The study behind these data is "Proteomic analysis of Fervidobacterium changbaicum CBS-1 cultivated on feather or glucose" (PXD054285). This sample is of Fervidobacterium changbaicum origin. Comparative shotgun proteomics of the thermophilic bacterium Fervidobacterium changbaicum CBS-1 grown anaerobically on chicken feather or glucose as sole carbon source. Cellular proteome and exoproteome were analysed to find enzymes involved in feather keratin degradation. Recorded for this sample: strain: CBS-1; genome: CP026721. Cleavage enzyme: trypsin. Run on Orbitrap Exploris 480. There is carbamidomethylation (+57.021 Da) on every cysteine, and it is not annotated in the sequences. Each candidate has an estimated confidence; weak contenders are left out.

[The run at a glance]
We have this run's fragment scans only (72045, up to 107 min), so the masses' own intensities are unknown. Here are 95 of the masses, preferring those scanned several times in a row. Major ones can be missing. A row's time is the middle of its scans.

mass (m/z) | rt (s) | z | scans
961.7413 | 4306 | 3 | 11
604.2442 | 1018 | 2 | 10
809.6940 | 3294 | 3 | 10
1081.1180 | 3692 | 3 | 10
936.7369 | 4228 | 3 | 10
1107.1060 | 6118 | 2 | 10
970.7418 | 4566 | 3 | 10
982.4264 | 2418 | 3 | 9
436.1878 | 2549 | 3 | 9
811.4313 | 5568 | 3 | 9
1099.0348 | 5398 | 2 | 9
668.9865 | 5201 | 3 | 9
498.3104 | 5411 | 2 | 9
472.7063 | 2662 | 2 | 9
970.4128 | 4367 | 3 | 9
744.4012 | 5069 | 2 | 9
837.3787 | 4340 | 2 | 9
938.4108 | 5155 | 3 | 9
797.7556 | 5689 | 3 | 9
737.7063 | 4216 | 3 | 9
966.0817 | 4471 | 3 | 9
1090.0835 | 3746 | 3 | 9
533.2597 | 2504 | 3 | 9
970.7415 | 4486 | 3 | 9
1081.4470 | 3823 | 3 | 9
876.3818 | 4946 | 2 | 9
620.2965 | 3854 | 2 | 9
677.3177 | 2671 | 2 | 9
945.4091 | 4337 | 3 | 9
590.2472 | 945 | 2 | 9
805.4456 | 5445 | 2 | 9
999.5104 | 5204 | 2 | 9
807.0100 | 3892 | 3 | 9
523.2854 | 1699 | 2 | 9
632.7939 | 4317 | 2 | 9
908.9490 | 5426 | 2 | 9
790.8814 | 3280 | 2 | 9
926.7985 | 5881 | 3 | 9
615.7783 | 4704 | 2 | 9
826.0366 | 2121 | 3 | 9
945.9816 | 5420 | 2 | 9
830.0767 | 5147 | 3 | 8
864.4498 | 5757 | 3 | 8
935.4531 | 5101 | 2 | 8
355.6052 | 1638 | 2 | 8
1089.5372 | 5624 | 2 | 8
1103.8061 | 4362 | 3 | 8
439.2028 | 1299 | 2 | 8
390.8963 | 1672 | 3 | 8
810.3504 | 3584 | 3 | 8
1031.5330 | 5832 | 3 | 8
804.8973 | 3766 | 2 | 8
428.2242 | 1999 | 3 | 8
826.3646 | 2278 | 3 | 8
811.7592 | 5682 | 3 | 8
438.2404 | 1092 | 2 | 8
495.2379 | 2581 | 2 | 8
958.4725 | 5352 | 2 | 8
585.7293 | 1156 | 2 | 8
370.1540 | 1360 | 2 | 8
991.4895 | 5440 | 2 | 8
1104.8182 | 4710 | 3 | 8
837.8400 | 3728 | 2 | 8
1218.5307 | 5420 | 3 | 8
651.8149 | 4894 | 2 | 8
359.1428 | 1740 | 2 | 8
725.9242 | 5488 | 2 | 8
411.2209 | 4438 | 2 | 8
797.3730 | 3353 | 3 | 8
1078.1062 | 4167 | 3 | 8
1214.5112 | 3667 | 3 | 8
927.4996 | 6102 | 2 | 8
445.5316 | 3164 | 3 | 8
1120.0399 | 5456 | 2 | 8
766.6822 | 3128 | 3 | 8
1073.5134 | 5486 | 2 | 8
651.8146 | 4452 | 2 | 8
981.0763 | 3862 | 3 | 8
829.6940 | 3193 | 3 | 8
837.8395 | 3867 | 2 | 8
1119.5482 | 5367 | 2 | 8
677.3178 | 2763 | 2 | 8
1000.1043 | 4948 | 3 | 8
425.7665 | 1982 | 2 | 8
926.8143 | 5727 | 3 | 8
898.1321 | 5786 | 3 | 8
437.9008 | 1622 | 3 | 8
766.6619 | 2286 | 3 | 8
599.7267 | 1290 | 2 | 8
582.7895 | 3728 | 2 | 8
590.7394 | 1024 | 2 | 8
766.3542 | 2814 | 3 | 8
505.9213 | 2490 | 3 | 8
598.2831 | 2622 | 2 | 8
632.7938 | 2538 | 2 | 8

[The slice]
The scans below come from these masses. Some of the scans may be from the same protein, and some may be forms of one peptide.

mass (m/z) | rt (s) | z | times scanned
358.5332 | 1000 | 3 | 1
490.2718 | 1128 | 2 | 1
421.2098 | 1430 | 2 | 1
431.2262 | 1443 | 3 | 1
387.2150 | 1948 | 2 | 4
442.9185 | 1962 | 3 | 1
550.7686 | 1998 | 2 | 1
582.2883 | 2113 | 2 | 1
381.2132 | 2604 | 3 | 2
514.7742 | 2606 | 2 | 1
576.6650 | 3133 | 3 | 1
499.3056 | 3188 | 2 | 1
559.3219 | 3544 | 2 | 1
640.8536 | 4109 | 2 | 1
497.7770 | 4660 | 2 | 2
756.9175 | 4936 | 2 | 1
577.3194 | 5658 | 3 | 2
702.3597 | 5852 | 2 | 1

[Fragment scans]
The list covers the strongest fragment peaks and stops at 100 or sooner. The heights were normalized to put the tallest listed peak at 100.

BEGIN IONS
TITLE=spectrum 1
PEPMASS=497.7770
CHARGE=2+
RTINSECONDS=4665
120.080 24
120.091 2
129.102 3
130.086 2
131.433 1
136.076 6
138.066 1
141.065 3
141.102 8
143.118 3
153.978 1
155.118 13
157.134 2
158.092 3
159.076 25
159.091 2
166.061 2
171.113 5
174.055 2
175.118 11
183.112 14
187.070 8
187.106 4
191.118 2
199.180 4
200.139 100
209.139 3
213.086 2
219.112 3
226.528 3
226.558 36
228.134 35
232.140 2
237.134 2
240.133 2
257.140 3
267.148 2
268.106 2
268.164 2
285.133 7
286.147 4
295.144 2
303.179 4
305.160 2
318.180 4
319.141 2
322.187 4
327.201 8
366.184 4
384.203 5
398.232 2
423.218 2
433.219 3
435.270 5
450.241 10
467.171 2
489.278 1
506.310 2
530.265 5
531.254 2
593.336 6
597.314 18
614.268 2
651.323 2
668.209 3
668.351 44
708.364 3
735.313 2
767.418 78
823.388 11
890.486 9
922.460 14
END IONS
Proposed sequence: NIVAFFAGR
Estimated confidence: firm
Marked peaks: 120.080 is imm(F), 143.118 is internal VA-CO, 158.092 is y1-NH3, 171.113 is internal VA, 175.118 is y1, 191.118 is internal AF-CO, 200.139 is a2, 219.112 is internal AF, 228.134 is b2, 232.140 is y2, 267.148 is internal FF-CO, 286.147 is y3-NH3, 295.144 is internal FF, 303.179 is y3, 318.180 is internal VAF, 327.201 is b3, 433.219 is y4-NH3, 450.241 is y4, 597.314 is y5, 651.323 is y6-NH3, 668.351 is y6, 767.418 is y7

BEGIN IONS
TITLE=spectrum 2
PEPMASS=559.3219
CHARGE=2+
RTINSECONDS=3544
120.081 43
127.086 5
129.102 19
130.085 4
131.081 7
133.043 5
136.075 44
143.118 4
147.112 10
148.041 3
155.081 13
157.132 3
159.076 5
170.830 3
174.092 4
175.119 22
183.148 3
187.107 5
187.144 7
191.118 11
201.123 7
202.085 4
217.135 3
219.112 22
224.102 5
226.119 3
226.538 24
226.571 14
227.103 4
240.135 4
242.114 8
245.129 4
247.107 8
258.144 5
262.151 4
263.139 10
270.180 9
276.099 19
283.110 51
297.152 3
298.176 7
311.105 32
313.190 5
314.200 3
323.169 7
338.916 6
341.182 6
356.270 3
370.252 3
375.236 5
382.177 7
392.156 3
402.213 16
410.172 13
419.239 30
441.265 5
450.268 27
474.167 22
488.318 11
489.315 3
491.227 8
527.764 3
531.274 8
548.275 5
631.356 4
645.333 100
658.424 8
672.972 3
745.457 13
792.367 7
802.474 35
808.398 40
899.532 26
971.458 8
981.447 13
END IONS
Proposed sequence: FAPGSVAIISR
Estimated confidence: firm
Marked peaks: 120.081 is imm(F), 175.119 is y1, 191.118 is a2, 219.112 is b2, 224.102 is internal PGS-H2O, 226.119 is internal APG, 240.135 is internal SVA-H2O, 242.114 is internal PGS, 258.144 is internal SVA, 262.151 is y2, 341.182 is internal PGSV, 375.236 is y3, 441.265 is y9-H2O 2+, 450.268 is y9 2+, 488.318 is y4, 658.424 is y6, 745.457 is y7, 802.474 is y8, 899.532 is y9

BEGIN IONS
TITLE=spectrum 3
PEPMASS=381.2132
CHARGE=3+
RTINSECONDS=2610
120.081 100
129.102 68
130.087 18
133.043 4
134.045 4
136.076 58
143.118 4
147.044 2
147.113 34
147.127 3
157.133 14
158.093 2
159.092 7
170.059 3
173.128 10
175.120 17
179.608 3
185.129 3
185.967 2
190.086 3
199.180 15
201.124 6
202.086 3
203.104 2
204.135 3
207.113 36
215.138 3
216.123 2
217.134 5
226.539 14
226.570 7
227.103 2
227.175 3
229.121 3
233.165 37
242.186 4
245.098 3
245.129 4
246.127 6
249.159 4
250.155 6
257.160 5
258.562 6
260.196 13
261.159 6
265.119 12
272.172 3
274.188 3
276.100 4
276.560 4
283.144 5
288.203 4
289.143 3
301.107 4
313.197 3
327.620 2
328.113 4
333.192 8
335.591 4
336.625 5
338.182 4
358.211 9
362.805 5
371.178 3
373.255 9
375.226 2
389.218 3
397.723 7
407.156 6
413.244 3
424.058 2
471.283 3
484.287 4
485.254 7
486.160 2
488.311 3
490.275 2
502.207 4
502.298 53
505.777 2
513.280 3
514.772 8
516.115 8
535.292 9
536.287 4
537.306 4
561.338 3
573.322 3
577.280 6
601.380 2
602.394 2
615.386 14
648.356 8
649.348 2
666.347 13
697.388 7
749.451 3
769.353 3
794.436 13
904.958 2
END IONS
Proposed sequence: ISFKENYLK
Estimated confidence: firm
Marked peaks: 120.081 is imm(F), 129.102 is y1-H2O, 130.087 is y1-NH3, 136.076 is imm(Y), 147.113 is y1, 173.128 is a2, 201.124 is b2, 242.186 is y2-H2O, 260.196 is y2, 389.218 is y6-NH3 2+, 397.723 is y6 2+, 407.156 is internal ENY, 505.777 is y8-H2O 2+, 514.772 is y8 2+, 537.306 is y4, 666.347 is y5, 794.436 is y6

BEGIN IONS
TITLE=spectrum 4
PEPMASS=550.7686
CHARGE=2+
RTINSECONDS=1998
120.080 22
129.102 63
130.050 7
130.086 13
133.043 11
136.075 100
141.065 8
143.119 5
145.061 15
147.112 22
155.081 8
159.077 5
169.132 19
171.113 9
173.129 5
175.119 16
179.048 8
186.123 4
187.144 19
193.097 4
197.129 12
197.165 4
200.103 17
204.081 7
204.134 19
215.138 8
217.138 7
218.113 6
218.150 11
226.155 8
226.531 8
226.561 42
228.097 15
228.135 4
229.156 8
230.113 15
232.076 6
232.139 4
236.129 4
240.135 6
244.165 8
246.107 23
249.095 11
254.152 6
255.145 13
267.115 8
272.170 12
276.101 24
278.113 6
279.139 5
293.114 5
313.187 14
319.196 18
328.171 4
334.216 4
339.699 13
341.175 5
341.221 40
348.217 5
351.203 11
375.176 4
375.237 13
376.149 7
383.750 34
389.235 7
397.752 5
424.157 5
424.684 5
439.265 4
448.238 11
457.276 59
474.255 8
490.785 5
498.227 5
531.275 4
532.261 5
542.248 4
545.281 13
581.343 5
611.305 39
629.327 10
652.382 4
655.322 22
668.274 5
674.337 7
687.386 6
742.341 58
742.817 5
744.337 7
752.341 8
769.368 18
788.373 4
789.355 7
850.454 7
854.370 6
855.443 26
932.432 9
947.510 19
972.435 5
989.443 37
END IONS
Proposed sequence: SGTLMYETAK
Estimated confidence: firm
Marked peaks: 129.102 is y1-H2O, 130.086 is y1-NH3, 136.075 is imm(Y), 145.061 is b2, 147.112 is y1, 218.113 is a3, 218.150 is y2, 228.097 is b3-H2O, 246.107 is b3, 319.196 is y3, 448.238 is y4, 542.248 is parent-NH3 2+, 611.305 is y5, 742.341 is y6

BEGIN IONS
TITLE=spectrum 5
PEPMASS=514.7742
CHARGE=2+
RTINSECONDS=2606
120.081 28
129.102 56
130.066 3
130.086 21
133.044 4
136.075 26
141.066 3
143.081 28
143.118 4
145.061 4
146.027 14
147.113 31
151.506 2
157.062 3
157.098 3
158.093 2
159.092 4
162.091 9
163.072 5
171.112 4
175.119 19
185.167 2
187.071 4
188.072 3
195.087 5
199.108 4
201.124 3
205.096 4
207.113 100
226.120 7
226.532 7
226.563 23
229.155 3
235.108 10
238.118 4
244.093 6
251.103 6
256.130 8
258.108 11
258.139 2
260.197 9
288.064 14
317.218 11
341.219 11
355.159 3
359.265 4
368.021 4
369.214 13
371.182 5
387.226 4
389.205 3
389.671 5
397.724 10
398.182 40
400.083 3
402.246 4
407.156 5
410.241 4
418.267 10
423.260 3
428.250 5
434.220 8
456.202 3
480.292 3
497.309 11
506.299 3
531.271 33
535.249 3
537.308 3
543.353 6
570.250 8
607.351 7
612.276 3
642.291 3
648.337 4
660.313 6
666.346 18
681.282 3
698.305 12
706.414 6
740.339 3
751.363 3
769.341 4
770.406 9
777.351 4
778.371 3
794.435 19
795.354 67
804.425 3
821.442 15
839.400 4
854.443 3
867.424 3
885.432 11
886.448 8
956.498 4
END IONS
Compared with scan 3, the neutral mass is about 113.08 Da lighter. Recurring here: that scan's y1, y2, y4, y5, y6 and y6 2+.
Proposed sequence: SFKENYLK
Estimated confidence: firm
Marked peaks: 120.081 is imm(F), 129.102 is y1-H2O, 130.086 is y1-NH3, 136.075 is imm(Y), 147.113 is y1, 207.113 is a2, 235.108 is b2, 260.197 is y2, 397.724 is y6 2+, 407.156 is internal ENY, 423.260 is y3, 535.249 is internal KENY, 537.308 is y4, 648.337 is y5-H2O, 666.346 is y5, 794.435 is y6

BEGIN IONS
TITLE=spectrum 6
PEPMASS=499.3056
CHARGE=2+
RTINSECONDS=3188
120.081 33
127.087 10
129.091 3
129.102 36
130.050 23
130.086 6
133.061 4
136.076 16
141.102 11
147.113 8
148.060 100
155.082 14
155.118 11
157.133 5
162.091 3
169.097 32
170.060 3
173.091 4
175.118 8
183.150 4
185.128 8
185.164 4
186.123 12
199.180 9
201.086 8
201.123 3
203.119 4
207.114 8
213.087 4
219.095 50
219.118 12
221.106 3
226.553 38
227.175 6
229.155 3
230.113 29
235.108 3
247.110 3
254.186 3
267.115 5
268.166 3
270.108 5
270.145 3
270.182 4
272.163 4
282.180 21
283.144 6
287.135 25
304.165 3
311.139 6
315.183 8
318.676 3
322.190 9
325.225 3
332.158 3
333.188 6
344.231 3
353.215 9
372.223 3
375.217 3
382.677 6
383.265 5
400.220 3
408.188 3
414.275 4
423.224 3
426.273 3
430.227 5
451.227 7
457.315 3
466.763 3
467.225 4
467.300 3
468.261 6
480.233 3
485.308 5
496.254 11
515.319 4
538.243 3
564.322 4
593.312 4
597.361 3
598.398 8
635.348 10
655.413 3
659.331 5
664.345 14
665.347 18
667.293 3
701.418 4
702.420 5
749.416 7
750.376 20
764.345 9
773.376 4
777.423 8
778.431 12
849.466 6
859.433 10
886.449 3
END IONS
Proposed sequence: SKGVILIGPN
Estimated confidence: fair
Marked peaks: 133.061 is y1, 213.087 is y2-NH3, 230.113 is y2, 270.108 is y3-NH3, 287.135 is y3, 344.231 is a4, 372.223 is b4, 400.220 is y4, 457.315 is a5, 467.300 is b5-H2O, 485.308 is b5, 598.398 is b6

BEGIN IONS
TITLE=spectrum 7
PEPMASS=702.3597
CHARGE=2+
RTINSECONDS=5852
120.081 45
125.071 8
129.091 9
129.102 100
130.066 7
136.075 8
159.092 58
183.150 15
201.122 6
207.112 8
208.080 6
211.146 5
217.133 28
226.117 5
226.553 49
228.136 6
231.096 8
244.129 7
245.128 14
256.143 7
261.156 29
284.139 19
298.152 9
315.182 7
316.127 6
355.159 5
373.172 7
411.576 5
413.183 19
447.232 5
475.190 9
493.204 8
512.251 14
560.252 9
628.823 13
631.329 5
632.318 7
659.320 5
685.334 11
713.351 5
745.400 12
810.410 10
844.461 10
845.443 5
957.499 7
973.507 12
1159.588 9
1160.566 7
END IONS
Proposed sequence: FPWEVLNAWKN
Estimated confidence: firm
Marked peaks: 120.081 is imm(F), 159.092 is imm(W), 217.133 is a2, 228.136 is internal LN, 244.129 is y2-NH3, 245.128 is b2, 256.143 is internal PW-CO, 261.156 is y2, 284.139 is internal PW, 315.182 is internal WK, 316.127 is internal WE, 413.183 is internal PWE, 447.232 is y3, 512.251 is internal PWEV, 560.252 is b4, 628.823 is y10 2+, 631.329 is a5, 632.318 is y5, 659.320 is b5, 745.400 is y6, 844.461 is y7, 957.499 is b8, 973.507 is y8, 1159.588 is y9

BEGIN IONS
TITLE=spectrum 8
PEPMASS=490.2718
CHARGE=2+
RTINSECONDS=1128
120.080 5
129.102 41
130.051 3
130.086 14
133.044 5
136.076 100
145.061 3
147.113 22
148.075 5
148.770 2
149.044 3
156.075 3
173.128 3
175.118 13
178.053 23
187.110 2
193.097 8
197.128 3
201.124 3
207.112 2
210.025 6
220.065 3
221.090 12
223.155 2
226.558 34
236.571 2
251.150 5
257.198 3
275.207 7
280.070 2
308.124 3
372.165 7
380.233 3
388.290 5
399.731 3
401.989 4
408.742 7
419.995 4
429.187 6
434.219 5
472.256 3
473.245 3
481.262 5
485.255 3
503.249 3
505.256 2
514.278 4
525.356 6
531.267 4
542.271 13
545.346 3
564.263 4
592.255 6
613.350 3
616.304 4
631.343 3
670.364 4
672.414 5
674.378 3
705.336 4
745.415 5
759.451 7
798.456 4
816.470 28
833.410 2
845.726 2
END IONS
Proposed sequence: YGSFHLKK
Estimated confidence: firm
Marked peaks: 120.080 is imm(F), 129.102 is y1-H2O, 130.086 is y1-NH3, 136.076 is imm(Y), 145.061 is internal GS, 147.113 is y1, 193.097 is a2, 221.090 is b2, 223.155 is internal HL-CO, 251.150 is internal HL, 257.198 is y2-H2O, 275.207 is y2, 308.124 is b3, 372.165 is internal SFH, 380.233 is y6 2+, 388.290 is y3, 399.731 is y7-H2O 2+, 408.742 is y7 2+, 429.187 is internal GSFH, 481.262 is parent-H2O 2+, 525.356 is y4, 592.255 is b5, 672.414 is y5, 705.336 is b6, 759.451 is y6, 798.456 is y7-H2O, 816.470 is y7

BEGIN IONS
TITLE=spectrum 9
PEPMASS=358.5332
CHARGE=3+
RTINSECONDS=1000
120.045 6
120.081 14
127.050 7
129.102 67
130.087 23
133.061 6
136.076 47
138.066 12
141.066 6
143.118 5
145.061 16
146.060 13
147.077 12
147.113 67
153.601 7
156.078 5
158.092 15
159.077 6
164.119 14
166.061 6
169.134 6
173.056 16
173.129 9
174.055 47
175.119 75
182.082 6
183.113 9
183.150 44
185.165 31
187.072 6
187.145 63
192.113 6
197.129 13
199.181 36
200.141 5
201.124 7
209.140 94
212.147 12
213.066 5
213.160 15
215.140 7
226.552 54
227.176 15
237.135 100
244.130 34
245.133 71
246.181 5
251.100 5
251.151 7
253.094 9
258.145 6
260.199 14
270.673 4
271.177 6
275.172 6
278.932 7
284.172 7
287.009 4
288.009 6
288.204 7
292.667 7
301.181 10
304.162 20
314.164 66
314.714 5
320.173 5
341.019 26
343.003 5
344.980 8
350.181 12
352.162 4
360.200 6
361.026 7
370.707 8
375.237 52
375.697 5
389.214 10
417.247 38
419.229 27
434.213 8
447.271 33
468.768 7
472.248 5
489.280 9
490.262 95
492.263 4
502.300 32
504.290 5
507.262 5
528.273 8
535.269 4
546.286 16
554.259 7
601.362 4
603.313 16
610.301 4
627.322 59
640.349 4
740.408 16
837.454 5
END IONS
Proposed sequence: HVPIHDSIR
Estimated confidence: firm
Marked peaks: 158.092 is y1-NH3, 175.119 is y1, 209.140 is a2, 237.135 is b2, 271.177 is y2-NH3, 288.204 is y2, 292.667 is b5 2+, 314.164 is y5 2+, 350.181 is b6 2+, 370.707 is y6 2+, 375.237 is y3, 419.229 is y7 2+, 447.271 is b4, 468.768 is y8 2+, 472.248 is y4-H2O, 490.262 is y4, 610.301 is y5-NH3, 627.322 is y5, 740.408 is y6, 837.454 is y7

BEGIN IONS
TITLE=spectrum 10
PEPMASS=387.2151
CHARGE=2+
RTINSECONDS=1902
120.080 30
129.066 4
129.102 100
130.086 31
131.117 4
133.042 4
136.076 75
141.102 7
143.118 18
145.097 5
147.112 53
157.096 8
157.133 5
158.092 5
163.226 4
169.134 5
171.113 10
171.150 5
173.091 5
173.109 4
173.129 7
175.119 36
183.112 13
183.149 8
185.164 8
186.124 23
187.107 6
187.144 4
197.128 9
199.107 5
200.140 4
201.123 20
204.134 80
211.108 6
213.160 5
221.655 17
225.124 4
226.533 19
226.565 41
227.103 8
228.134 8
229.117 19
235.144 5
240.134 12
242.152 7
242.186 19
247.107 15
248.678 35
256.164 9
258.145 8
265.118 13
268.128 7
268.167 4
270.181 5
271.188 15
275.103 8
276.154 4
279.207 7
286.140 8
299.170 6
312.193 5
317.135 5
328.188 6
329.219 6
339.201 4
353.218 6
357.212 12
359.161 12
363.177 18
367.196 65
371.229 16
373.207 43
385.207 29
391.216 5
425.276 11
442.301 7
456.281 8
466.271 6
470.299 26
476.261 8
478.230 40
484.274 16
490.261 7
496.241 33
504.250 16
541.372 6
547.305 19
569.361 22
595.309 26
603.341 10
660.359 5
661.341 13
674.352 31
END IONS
Proposed sequence: VGIMPEK
Estimated confidence: firm
Marked peaks: 129.102 is a2, 130.086 is y1-NH3, 147.112 is y1, 157.096 is b2, 242.186 is a3, 258.145 is y2-H2O, 270.181 is b3, 276.154 is y2, 373.207 is y3, 504.250 is y4, 674.352 is y6

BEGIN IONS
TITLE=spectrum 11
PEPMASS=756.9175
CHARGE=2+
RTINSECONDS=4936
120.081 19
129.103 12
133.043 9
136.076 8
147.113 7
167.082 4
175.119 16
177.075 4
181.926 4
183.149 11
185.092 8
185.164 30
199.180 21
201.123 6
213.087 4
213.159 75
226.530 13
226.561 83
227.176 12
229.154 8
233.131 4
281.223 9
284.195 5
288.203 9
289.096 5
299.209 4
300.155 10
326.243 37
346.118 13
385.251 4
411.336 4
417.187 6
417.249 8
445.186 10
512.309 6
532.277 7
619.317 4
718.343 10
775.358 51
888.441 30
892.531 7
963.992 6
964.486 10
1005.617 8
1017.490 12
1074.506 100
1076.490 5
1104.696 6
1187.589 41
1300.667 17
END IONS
Proposed sequence: VLLIGEIGGEDEIR
Estimated confidence: firm
Marked peaks: 175.119 is y1, 185.164 is a2, 199.180 is internal LL-CO, 213.159 is b2, 227.176 is internal LL, 284.195 is internal LIG, 288.203 is y2, 300.155 is internal IGE, 326.243 is b3, 417.249 is y3, 532.277 is y4, 718.343 is y6, 775.358 is y7, 888.441 is y8, 1017.490 is y9, 1074.506 is y10, 1187.589 is y11, 1300.667 is y12

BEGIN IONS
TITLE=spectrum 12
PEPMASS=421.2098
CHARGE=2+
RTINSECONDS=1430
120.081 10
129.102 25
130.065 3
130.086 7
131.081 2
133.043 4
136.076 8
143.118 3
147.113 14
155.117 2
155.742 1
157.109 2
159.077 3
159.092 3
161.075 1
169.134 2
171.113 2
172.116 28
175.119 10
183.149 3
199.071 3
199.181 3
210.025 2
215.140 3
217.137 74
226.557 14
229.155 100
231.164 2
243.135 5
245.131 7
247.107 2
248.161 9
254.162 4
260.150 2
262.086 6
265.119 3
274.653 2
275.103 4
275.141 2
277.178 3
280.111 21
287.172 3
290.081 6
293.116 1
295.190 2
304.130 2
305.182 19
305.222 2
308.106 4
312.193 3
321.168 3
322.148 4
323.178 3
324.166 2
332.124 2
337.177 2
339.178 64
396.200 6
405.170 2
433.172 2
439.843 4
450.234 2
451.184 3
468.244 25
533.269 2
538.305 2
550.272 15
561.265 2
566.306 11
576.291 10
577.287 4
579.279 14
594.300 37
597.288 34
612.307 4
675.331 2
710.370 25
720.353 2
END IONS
Proposed sequence: MIEYGTK
Estimated confidence: firm
Marked peaks: 129.102 is y1-H2O, 130.086 is y1-NH3, 136.076 is imm(Y), 147.113 is y1, 217.137 is a2, 245.131 is b2, 248.161 is y2, 287.172 is y3-H2O, 305.182 is y3, 450.234 is y4-H2O, 451.184 is internal EYGT, 468.244 is y4, 579.279 is y5-H2O, 597.288 is y5, 710.370 is y6

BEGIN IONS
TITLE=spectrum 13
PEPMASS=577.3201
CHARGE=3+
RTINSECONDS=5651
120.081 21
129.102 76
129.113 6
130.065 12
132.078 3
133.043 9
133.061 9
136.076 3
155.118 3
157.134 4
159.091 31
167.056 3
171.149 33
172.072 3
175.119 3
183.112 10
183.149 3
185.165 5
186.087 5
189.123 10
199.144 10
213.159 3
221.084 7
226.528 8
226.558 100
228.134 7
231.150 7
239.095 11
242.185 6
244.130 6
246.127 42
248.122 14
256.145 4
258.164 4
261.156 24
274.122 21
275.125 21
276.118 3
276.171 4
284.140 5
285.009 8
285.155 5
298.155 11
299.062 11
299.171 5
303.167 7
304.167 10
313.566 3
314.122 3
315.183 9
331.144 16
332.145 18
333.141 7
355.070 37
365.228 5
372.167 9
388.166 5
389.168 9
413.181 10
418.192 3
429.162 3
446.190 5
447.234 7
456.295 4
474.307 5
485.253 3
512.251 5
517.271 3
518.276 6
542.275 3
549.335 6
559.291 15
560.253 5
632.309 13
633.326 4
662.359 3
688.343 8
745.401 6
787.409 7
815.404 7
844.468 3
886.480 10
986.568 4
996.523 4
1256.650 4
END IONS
Against scan 7, this peptide measures about 326.23 Da heavier. Recurring here: scan 7's y2, y3, y5, y6 and y7. Shifted by that mass: scan 7's b4 to 886.480 (b7 here).
Proposed sequence: VVKFPWEVLNAWKN
Estimated confidence: firm
Marked peaks: 120.081 is imm(F), 133.061 is y1, 155.118 is b3-H2O 2+, 159.091 is imm(W), 171.149 is a2, 199.144 is b2, 244.130 is y2-NH3, 261.156 is y2, 299.171 is internal LNA, 372.167 is internal NAW, 413.181 is internal PWE, 447.234 is y3, 456.295 is b4-H2O, 474.307 is b4, 485.253 is internal LNAW, 512.251 is internal PWEV, 518.276 is y4, 560.253 is internal FPWE, 632.309 is y5, 745.401 is y6, 844.468 is y7, 886.480 is b7, 1256.650 is y10

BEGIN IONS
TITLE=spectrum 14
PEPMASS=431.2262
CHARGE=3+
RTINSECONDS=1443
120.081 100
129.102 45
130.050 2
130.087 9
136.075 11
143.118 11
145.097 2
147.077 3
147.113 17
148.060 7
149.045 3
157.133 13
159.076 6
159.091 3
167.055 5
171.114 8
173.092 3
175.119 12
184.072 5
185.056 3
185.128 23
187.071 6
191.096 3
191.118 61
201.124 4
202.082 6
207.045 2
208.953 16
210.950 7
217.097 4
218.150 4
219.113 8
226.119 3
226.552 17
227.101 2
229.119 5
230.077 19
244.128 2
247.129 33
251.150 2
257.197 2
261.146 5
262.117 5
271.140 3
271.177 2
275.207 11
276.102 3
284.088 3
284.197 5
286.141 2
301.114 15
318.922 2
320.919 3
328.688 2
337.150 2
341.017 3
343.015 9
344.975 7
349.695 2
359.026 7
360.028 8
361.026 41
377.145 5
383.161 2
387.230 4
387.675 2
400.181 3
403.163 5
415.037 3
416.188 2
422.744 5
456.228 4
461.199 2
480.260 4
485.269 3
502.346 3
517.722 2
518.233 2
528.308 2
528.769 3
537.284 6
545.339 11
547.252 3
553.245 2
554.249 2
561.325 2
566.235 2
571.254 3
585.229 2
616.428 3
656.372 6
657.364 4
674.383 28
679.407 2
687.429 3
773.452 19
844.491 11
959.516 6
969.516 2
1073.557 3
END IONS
Proposed sequence: AFNDAVENGVKK
Estimated confidence: firm
Marked peaks: 120.081 is imm(F), 129.102 is y1-H2O, 130.087 is y1-NH3, 147.113 is y1, 191.118 is a2, 219.113 is b2, 257.197 is y2-H2O, 271.140 is internal NGV, 275.207 is y2, 286.141 is internal DAV, 301.114 is internal NDA, 328.688 is y6-H2O 2+, 377.145 is internal FND, 387.230 is y7 2+, 400.181 is internal NDAV, 422.744 is y8 2+, 480.260 is y9 2+, 528.308 is y5-NH3, 528.769 is y10-NH3 2+, 537.284 is y10 2+, 545.339 is y5, 656.372 is y6-H2O, 657.364 is y6-NH3, 674.383 is y6, 773.452 is y7, 844.491 is y8, 959.516 is y9, 1073.557 is y10

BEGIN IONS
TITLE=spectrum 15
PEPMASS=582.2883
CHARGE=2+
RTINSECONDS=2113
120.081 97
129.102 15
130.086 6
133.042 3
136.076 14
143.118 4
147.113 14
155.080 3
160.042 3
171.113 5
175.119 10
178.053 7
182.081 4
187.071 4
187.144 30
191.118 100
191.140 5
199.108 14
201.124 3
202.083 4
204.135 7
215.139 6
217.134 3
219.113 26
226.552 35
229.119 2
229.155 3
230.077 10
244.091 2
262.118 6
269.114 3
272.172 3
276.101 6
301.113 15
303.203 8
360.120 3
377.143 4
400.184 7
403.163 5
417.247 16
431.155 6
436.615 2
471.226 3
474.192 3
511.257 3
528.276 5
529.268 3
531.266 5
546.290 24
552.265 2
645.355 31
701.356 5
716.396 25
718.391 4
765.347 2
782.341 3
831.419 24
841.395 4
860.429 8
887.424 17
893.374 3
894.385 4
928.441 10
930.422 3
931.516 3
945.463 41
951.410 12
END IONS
Against scan 14, this peptide measures about 128.09 Da lighter. Shared peaks include scan 14's b2 and y1. Moved by the same mass: scan 14's y5 to 417.247 (y4 here), y6 to 546.290 (y5 here), y7 to 645.355 (y6 here), y8 to 716.396 (y7 here), y9 to 831.419 (y8 here).
Proposed sequence: AFNDAVENGVK
Estimated confidence: firm
Marked peaks: 120.081 is imm(F), 129.102 is y1-H2O, 130.086 is y1-NH3, 143.118 is internal AV-CO, 147.113 is y1, 171.113 is internal AV, 187.071 is internal DA, 191.118 is a2, 201.124 is internal VE-CO, 202.083 is internal ND-CO, 219.113 is b2, 229.119 is internal VE, 229.155 is y2-NH3, 230.077 is internal ND, 244.091 is internal EN, 262.118 is internal FN, 301.113 is internal NDA, 303.203 is y3, 377.143 is internal FND, 400.184 is internal NDAV, 417.247 is y4, 431.155 is b4-NH3, 528.276 is y5-H2O, 529.268 is y5-NH3, 546.290 is y5, 645.355 is y6, 716.396 is y7, 831.419 is y8, 928.441 is y9-NH3, 945.463 is y9

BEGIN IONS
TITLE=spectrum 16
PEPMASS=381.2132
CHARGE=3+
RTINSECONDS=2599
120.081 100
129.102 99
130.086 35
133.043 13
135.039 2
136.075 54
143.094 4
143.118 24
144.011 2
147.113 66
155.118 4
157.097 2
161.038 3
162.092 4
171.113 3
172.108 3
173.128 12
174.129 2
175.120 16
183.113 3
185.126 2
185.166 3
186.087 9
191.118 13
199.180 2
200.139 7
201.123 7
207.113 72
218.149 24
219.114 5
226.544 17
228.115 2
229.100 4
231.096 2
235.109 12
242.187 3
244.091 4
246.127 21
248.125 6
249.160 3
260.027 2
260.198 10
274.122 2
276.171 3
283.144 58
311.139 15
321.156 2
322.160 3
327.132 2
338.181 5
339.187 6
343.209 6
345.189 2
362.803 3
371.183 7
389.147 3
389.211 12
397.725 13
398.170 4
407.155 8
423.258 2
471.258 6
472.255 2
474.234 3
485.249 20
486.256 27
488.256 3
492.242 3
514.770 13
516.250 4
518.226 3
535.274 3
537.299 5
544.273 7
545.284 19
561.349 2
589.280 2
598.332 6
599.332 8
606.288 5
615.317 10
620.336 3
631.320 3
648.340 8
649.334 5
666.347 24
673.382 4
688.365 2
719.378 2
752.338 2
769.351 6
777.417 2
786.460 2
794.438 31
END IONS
Same precursor as scan 3 and at about the same time. The peaks in common include that scan's b2, y1, y2, y4, y5, y6, y6 2+ and y8 2+.
Proposed sequence: ISFKENYLK
Estimated confidence: firm
Marked peaks: 120.081 is imm(F), 129.102 is y1-H2O, 130.086 is y1-NH3, 136.075 is imm(Y), 147.113 is y1, 173.128 is a2, 183.113 is b2-H2O, 201.123 is b2, 242.187 is y2-H2O, 260.198 is y2, 389.147 is internal ENY-H2O, 389.211 is y6-NH3 2+, 397.725 is y6 2+, 407.155 is internal ENY, 423.258 is y3, 471.258 is y7 2+, 492.242 is internal SFKE, 514.770 is y8 2+, 537.299 is y4, 648.340 is y5-H2O, 666.347 is y5, 719.378 is b6, 777.417 is y6-NH3, 794.438 is y6

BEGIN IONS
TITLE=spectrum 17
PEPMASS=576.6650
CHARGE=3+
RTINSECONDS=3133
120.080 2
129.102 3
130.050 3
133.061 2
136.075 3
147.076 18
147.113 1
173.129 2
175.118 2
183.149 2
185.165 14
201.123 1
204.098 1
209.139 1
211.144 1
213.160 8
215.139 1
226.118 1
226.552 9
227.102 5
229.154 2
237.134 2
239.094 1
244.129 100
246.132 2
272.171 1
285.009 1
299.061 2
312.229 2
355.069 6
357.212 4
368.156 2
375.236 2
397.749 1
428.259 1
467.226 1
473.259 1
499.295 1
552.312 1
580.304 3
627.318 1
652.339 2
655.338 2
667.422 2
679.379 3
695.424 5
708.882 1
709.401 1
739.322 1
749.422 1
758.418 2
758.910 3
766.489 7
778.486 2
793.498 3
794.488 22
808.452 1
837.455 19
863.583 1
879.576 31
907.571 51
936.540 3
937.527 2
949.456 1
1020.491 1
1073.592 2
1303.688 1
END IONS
Relative to scan 9, this peptide measures about 654.40 Da heavier. Recurring here: that scan's y1, y3, y5 and y7.
Proposed sequence: IVVITEHVPIHDSIR
Estimated confidence: firm
Marked peaks: 175.118 is y1, 185.165 is a2, 213.160 is b2, 312.229 is b3, 375.236 is y3, 627.318 is y5, 652.339 is y11 2+, 708.882 is y12 2+, 749.422 is y13-H2O 2+, 758.418 is y13 2+, 837.455 is y7, 936.540 is y8, 1073.592 is y9, 1303.688 is y11

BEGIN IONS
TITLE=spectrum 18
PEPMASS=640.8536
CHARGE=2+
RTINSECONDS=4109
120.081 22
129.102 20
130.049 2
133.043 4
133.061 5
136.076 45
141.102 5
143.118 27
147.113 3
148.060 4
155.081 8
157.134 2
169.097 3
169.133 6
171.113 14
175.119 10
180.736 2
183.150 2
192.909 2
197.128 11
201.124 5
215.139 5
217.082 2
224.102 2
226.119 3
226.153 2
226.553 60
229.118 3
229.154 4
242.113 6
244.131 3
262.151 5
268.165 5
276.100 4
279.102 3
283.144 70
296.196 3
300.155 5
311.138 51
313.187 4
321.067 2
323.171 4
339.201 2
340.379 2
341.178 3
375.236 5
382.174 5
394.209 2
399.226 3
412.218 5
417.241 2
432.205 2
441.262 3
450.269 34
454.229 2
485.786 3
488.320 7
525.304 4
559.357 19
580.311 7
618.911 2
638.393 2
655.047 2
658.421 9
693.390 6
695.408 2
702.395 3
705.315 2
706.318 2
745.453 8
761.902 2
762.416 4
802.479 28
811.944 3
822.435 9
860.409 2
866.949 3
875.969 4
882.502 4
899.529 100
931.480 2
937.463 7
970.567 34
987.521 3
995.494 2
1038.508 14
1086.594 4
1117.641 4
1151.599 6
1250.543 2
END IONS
Against scan 2, the neutral mass is about 163.06 Da heavier. The peaks in common include that scan's y2, y3, y4, y6, y7, y8, y9 and y9 2+. Moved by the same mass: that scan's b2 to 382.174 (b3 here).
Proposed sequence: YFAPGSVAIISR
Estimated confidence: firm
Marked peaks: 120.081 is imm(F), 136.076 is imm(Y), 141.102 is internal AP-CO, 143.118 is internal VA-CO, 155.081 is internal PG, 169.097 is internal AP, 171.113 is internal VA, 175.119 is y1, 201.124 is internal IS, 224.102 is internal PGS-H2O, 226.119 is internal APG, 242.113 is internal PGS, 244.131 is internal GSV, 262.151 is y2, 283.144 is a2, 311.138 is b2, 375.236 is y3, 382.174 is b3, 412.218 is internal PGSVA, 441.262 is y9-H2O 2+, 450.269 is y9 2+, 485.786 is y10 2+, 488.320 is y4, 525.304 is internal PGSVAI, 559.357 is y5, 658.421 is y6, 745.453 is y7, 802.479 is y8, 882.502 is y9-NH3, 899.529 is y9, 970.567 is y10, 1117.641 is y11

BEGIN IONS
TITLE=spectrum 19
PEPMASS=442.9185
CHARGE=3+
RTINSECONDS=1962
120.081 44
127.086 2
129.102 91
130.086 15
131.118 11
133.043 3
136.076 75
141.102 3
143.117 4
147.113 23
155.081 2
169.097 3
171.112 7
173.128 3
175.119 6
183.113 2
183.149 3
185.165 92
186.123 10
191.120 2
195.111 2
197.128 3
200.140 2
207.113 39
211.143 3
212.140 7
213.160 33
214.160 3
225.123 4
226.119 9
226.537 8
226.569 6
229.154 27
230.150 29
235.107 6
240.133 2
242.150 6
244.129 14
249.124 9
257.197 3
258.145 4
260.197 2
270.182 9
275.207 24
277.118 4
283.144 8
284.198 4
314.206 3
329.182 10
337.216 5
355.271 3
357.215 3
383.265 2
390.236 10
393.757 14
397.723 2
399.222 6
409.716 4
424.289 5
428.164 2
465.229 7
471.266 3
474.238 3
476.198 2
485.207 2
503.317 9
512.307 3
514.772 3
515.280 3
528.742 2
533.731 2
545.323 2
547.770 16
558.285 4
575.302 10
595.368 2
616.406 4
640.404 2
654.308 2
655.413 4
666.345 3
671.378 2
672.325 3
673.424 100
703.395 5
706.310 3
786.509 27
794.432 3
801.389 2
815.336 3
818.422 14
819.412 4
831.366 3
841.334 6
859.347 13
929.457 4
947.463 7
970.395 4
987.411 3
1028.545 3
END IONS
Relative to scan 3, this peptide measures about 185.12 Da heavier. Recurring here: that scan's y1, y2, y5, y6, y6 2+ and y8 2+.
Proposed sequence: GKISFKENYLK
Estimated confidence: firm
Marked peaks: 120.081 is imm(F), 129.102 is y1-H2O, 130.086 is y1-NH3, 136.076 is imm(Y), 141.102 is b3-H2O 2+, 147.113 is y1, 169.097 is b2-NH3, 186.123 is b2, 260.197 is y2, 397.723 is y6 2+, 514.772 is y8 2+, 666.345 is y5, 794.432 is y6, 1028.545 is y8
Probably co-isolated: VLGLIDKK/2 at m/z 443.29, with 213.160 is b2, 270.182 is b3, 275.207 is y2, 383.265 is b4, 390.236 is y3, 503.317 is y4, 616.406 is y5, 673.424 is y6, 786.509 is y7

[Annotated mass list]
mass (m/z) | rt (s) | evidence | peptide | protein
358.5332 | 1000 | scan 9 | HVPIHDSIR | CoA-binding protein (A0ABX5QU45)
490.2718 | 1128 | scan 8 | YGSFHLKK | CoA-binding protein (A0ABX5QU45)
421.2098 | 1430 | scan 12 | MIEYGTK | CoA-binding protein (A0ABX5QU45)
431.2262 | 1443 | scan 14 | AFNDAVENGVKK | CoA-binding protein (A0ABX5QU45)
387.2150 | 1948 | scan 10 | VGIMPEK | CoA-binding protein (A0ABX5QU45)
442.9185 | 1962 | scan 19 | GKISFKENYLK | CoA-binding protein (A0ABX5QU45)
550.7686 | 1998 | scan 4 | SGTLMYETAK | CoA-binding protein (A0ABX5QU45)
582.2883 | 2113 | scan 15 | AFNDAVENGVK | CoA-binding protein (A0ABX5QU45)
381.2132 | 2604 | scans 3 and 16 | ISFKENYLK | CoA-binding protein (A0ABX5QU45)
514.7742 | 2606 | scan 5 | SFKENYLK | CoA-binding protein (A0ABX5QU45)
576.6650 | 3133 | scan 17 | IVVITEHVPIHDSIR | CoA-binding protein (A0ABX5QU45)
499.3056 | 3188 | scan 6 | SKGVILIGPN (uncertain) | CoA-binding protein (A0ABX5QU45), if the peptide is right
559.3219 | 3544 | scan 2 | FAPGSVAIISR | CoA-binding protein (A0ABX5QU45)
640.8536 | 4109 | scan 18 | YFAPGSVAIISR | CoA-binding protein (A0ABX5QU45)
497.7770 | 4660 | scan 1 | NIVAFFAGR | CoA-binding protein (A0ABX5QU45)
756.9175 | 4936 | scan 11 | VLLIGEIGGEDEIR | CoA-binding protein (A0ABX5QU45)
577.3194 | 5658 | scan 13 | VVKFPWEVLNAWKN | CoA-binding protein (A0ABX5QU45)
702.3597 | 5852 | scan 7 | FPWEVLNAWKN | CoA-binding protein (A0ABX5QU45)

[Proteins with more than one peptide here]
- Scans 1, 2, 3, 4, 5, 7, 8, 9, 10, 11, 12, 13, 14, 15, 16, 17, 18 and 19: 17 peptides of CoA-binding protein (CBS1_09675, A0ABX5QU45). These scans cover residues 17-31, 76-102, 131-159, 198-211, 225-233, 253-263 and 269-282 of its 282 residues. Scan 6 may belong here too.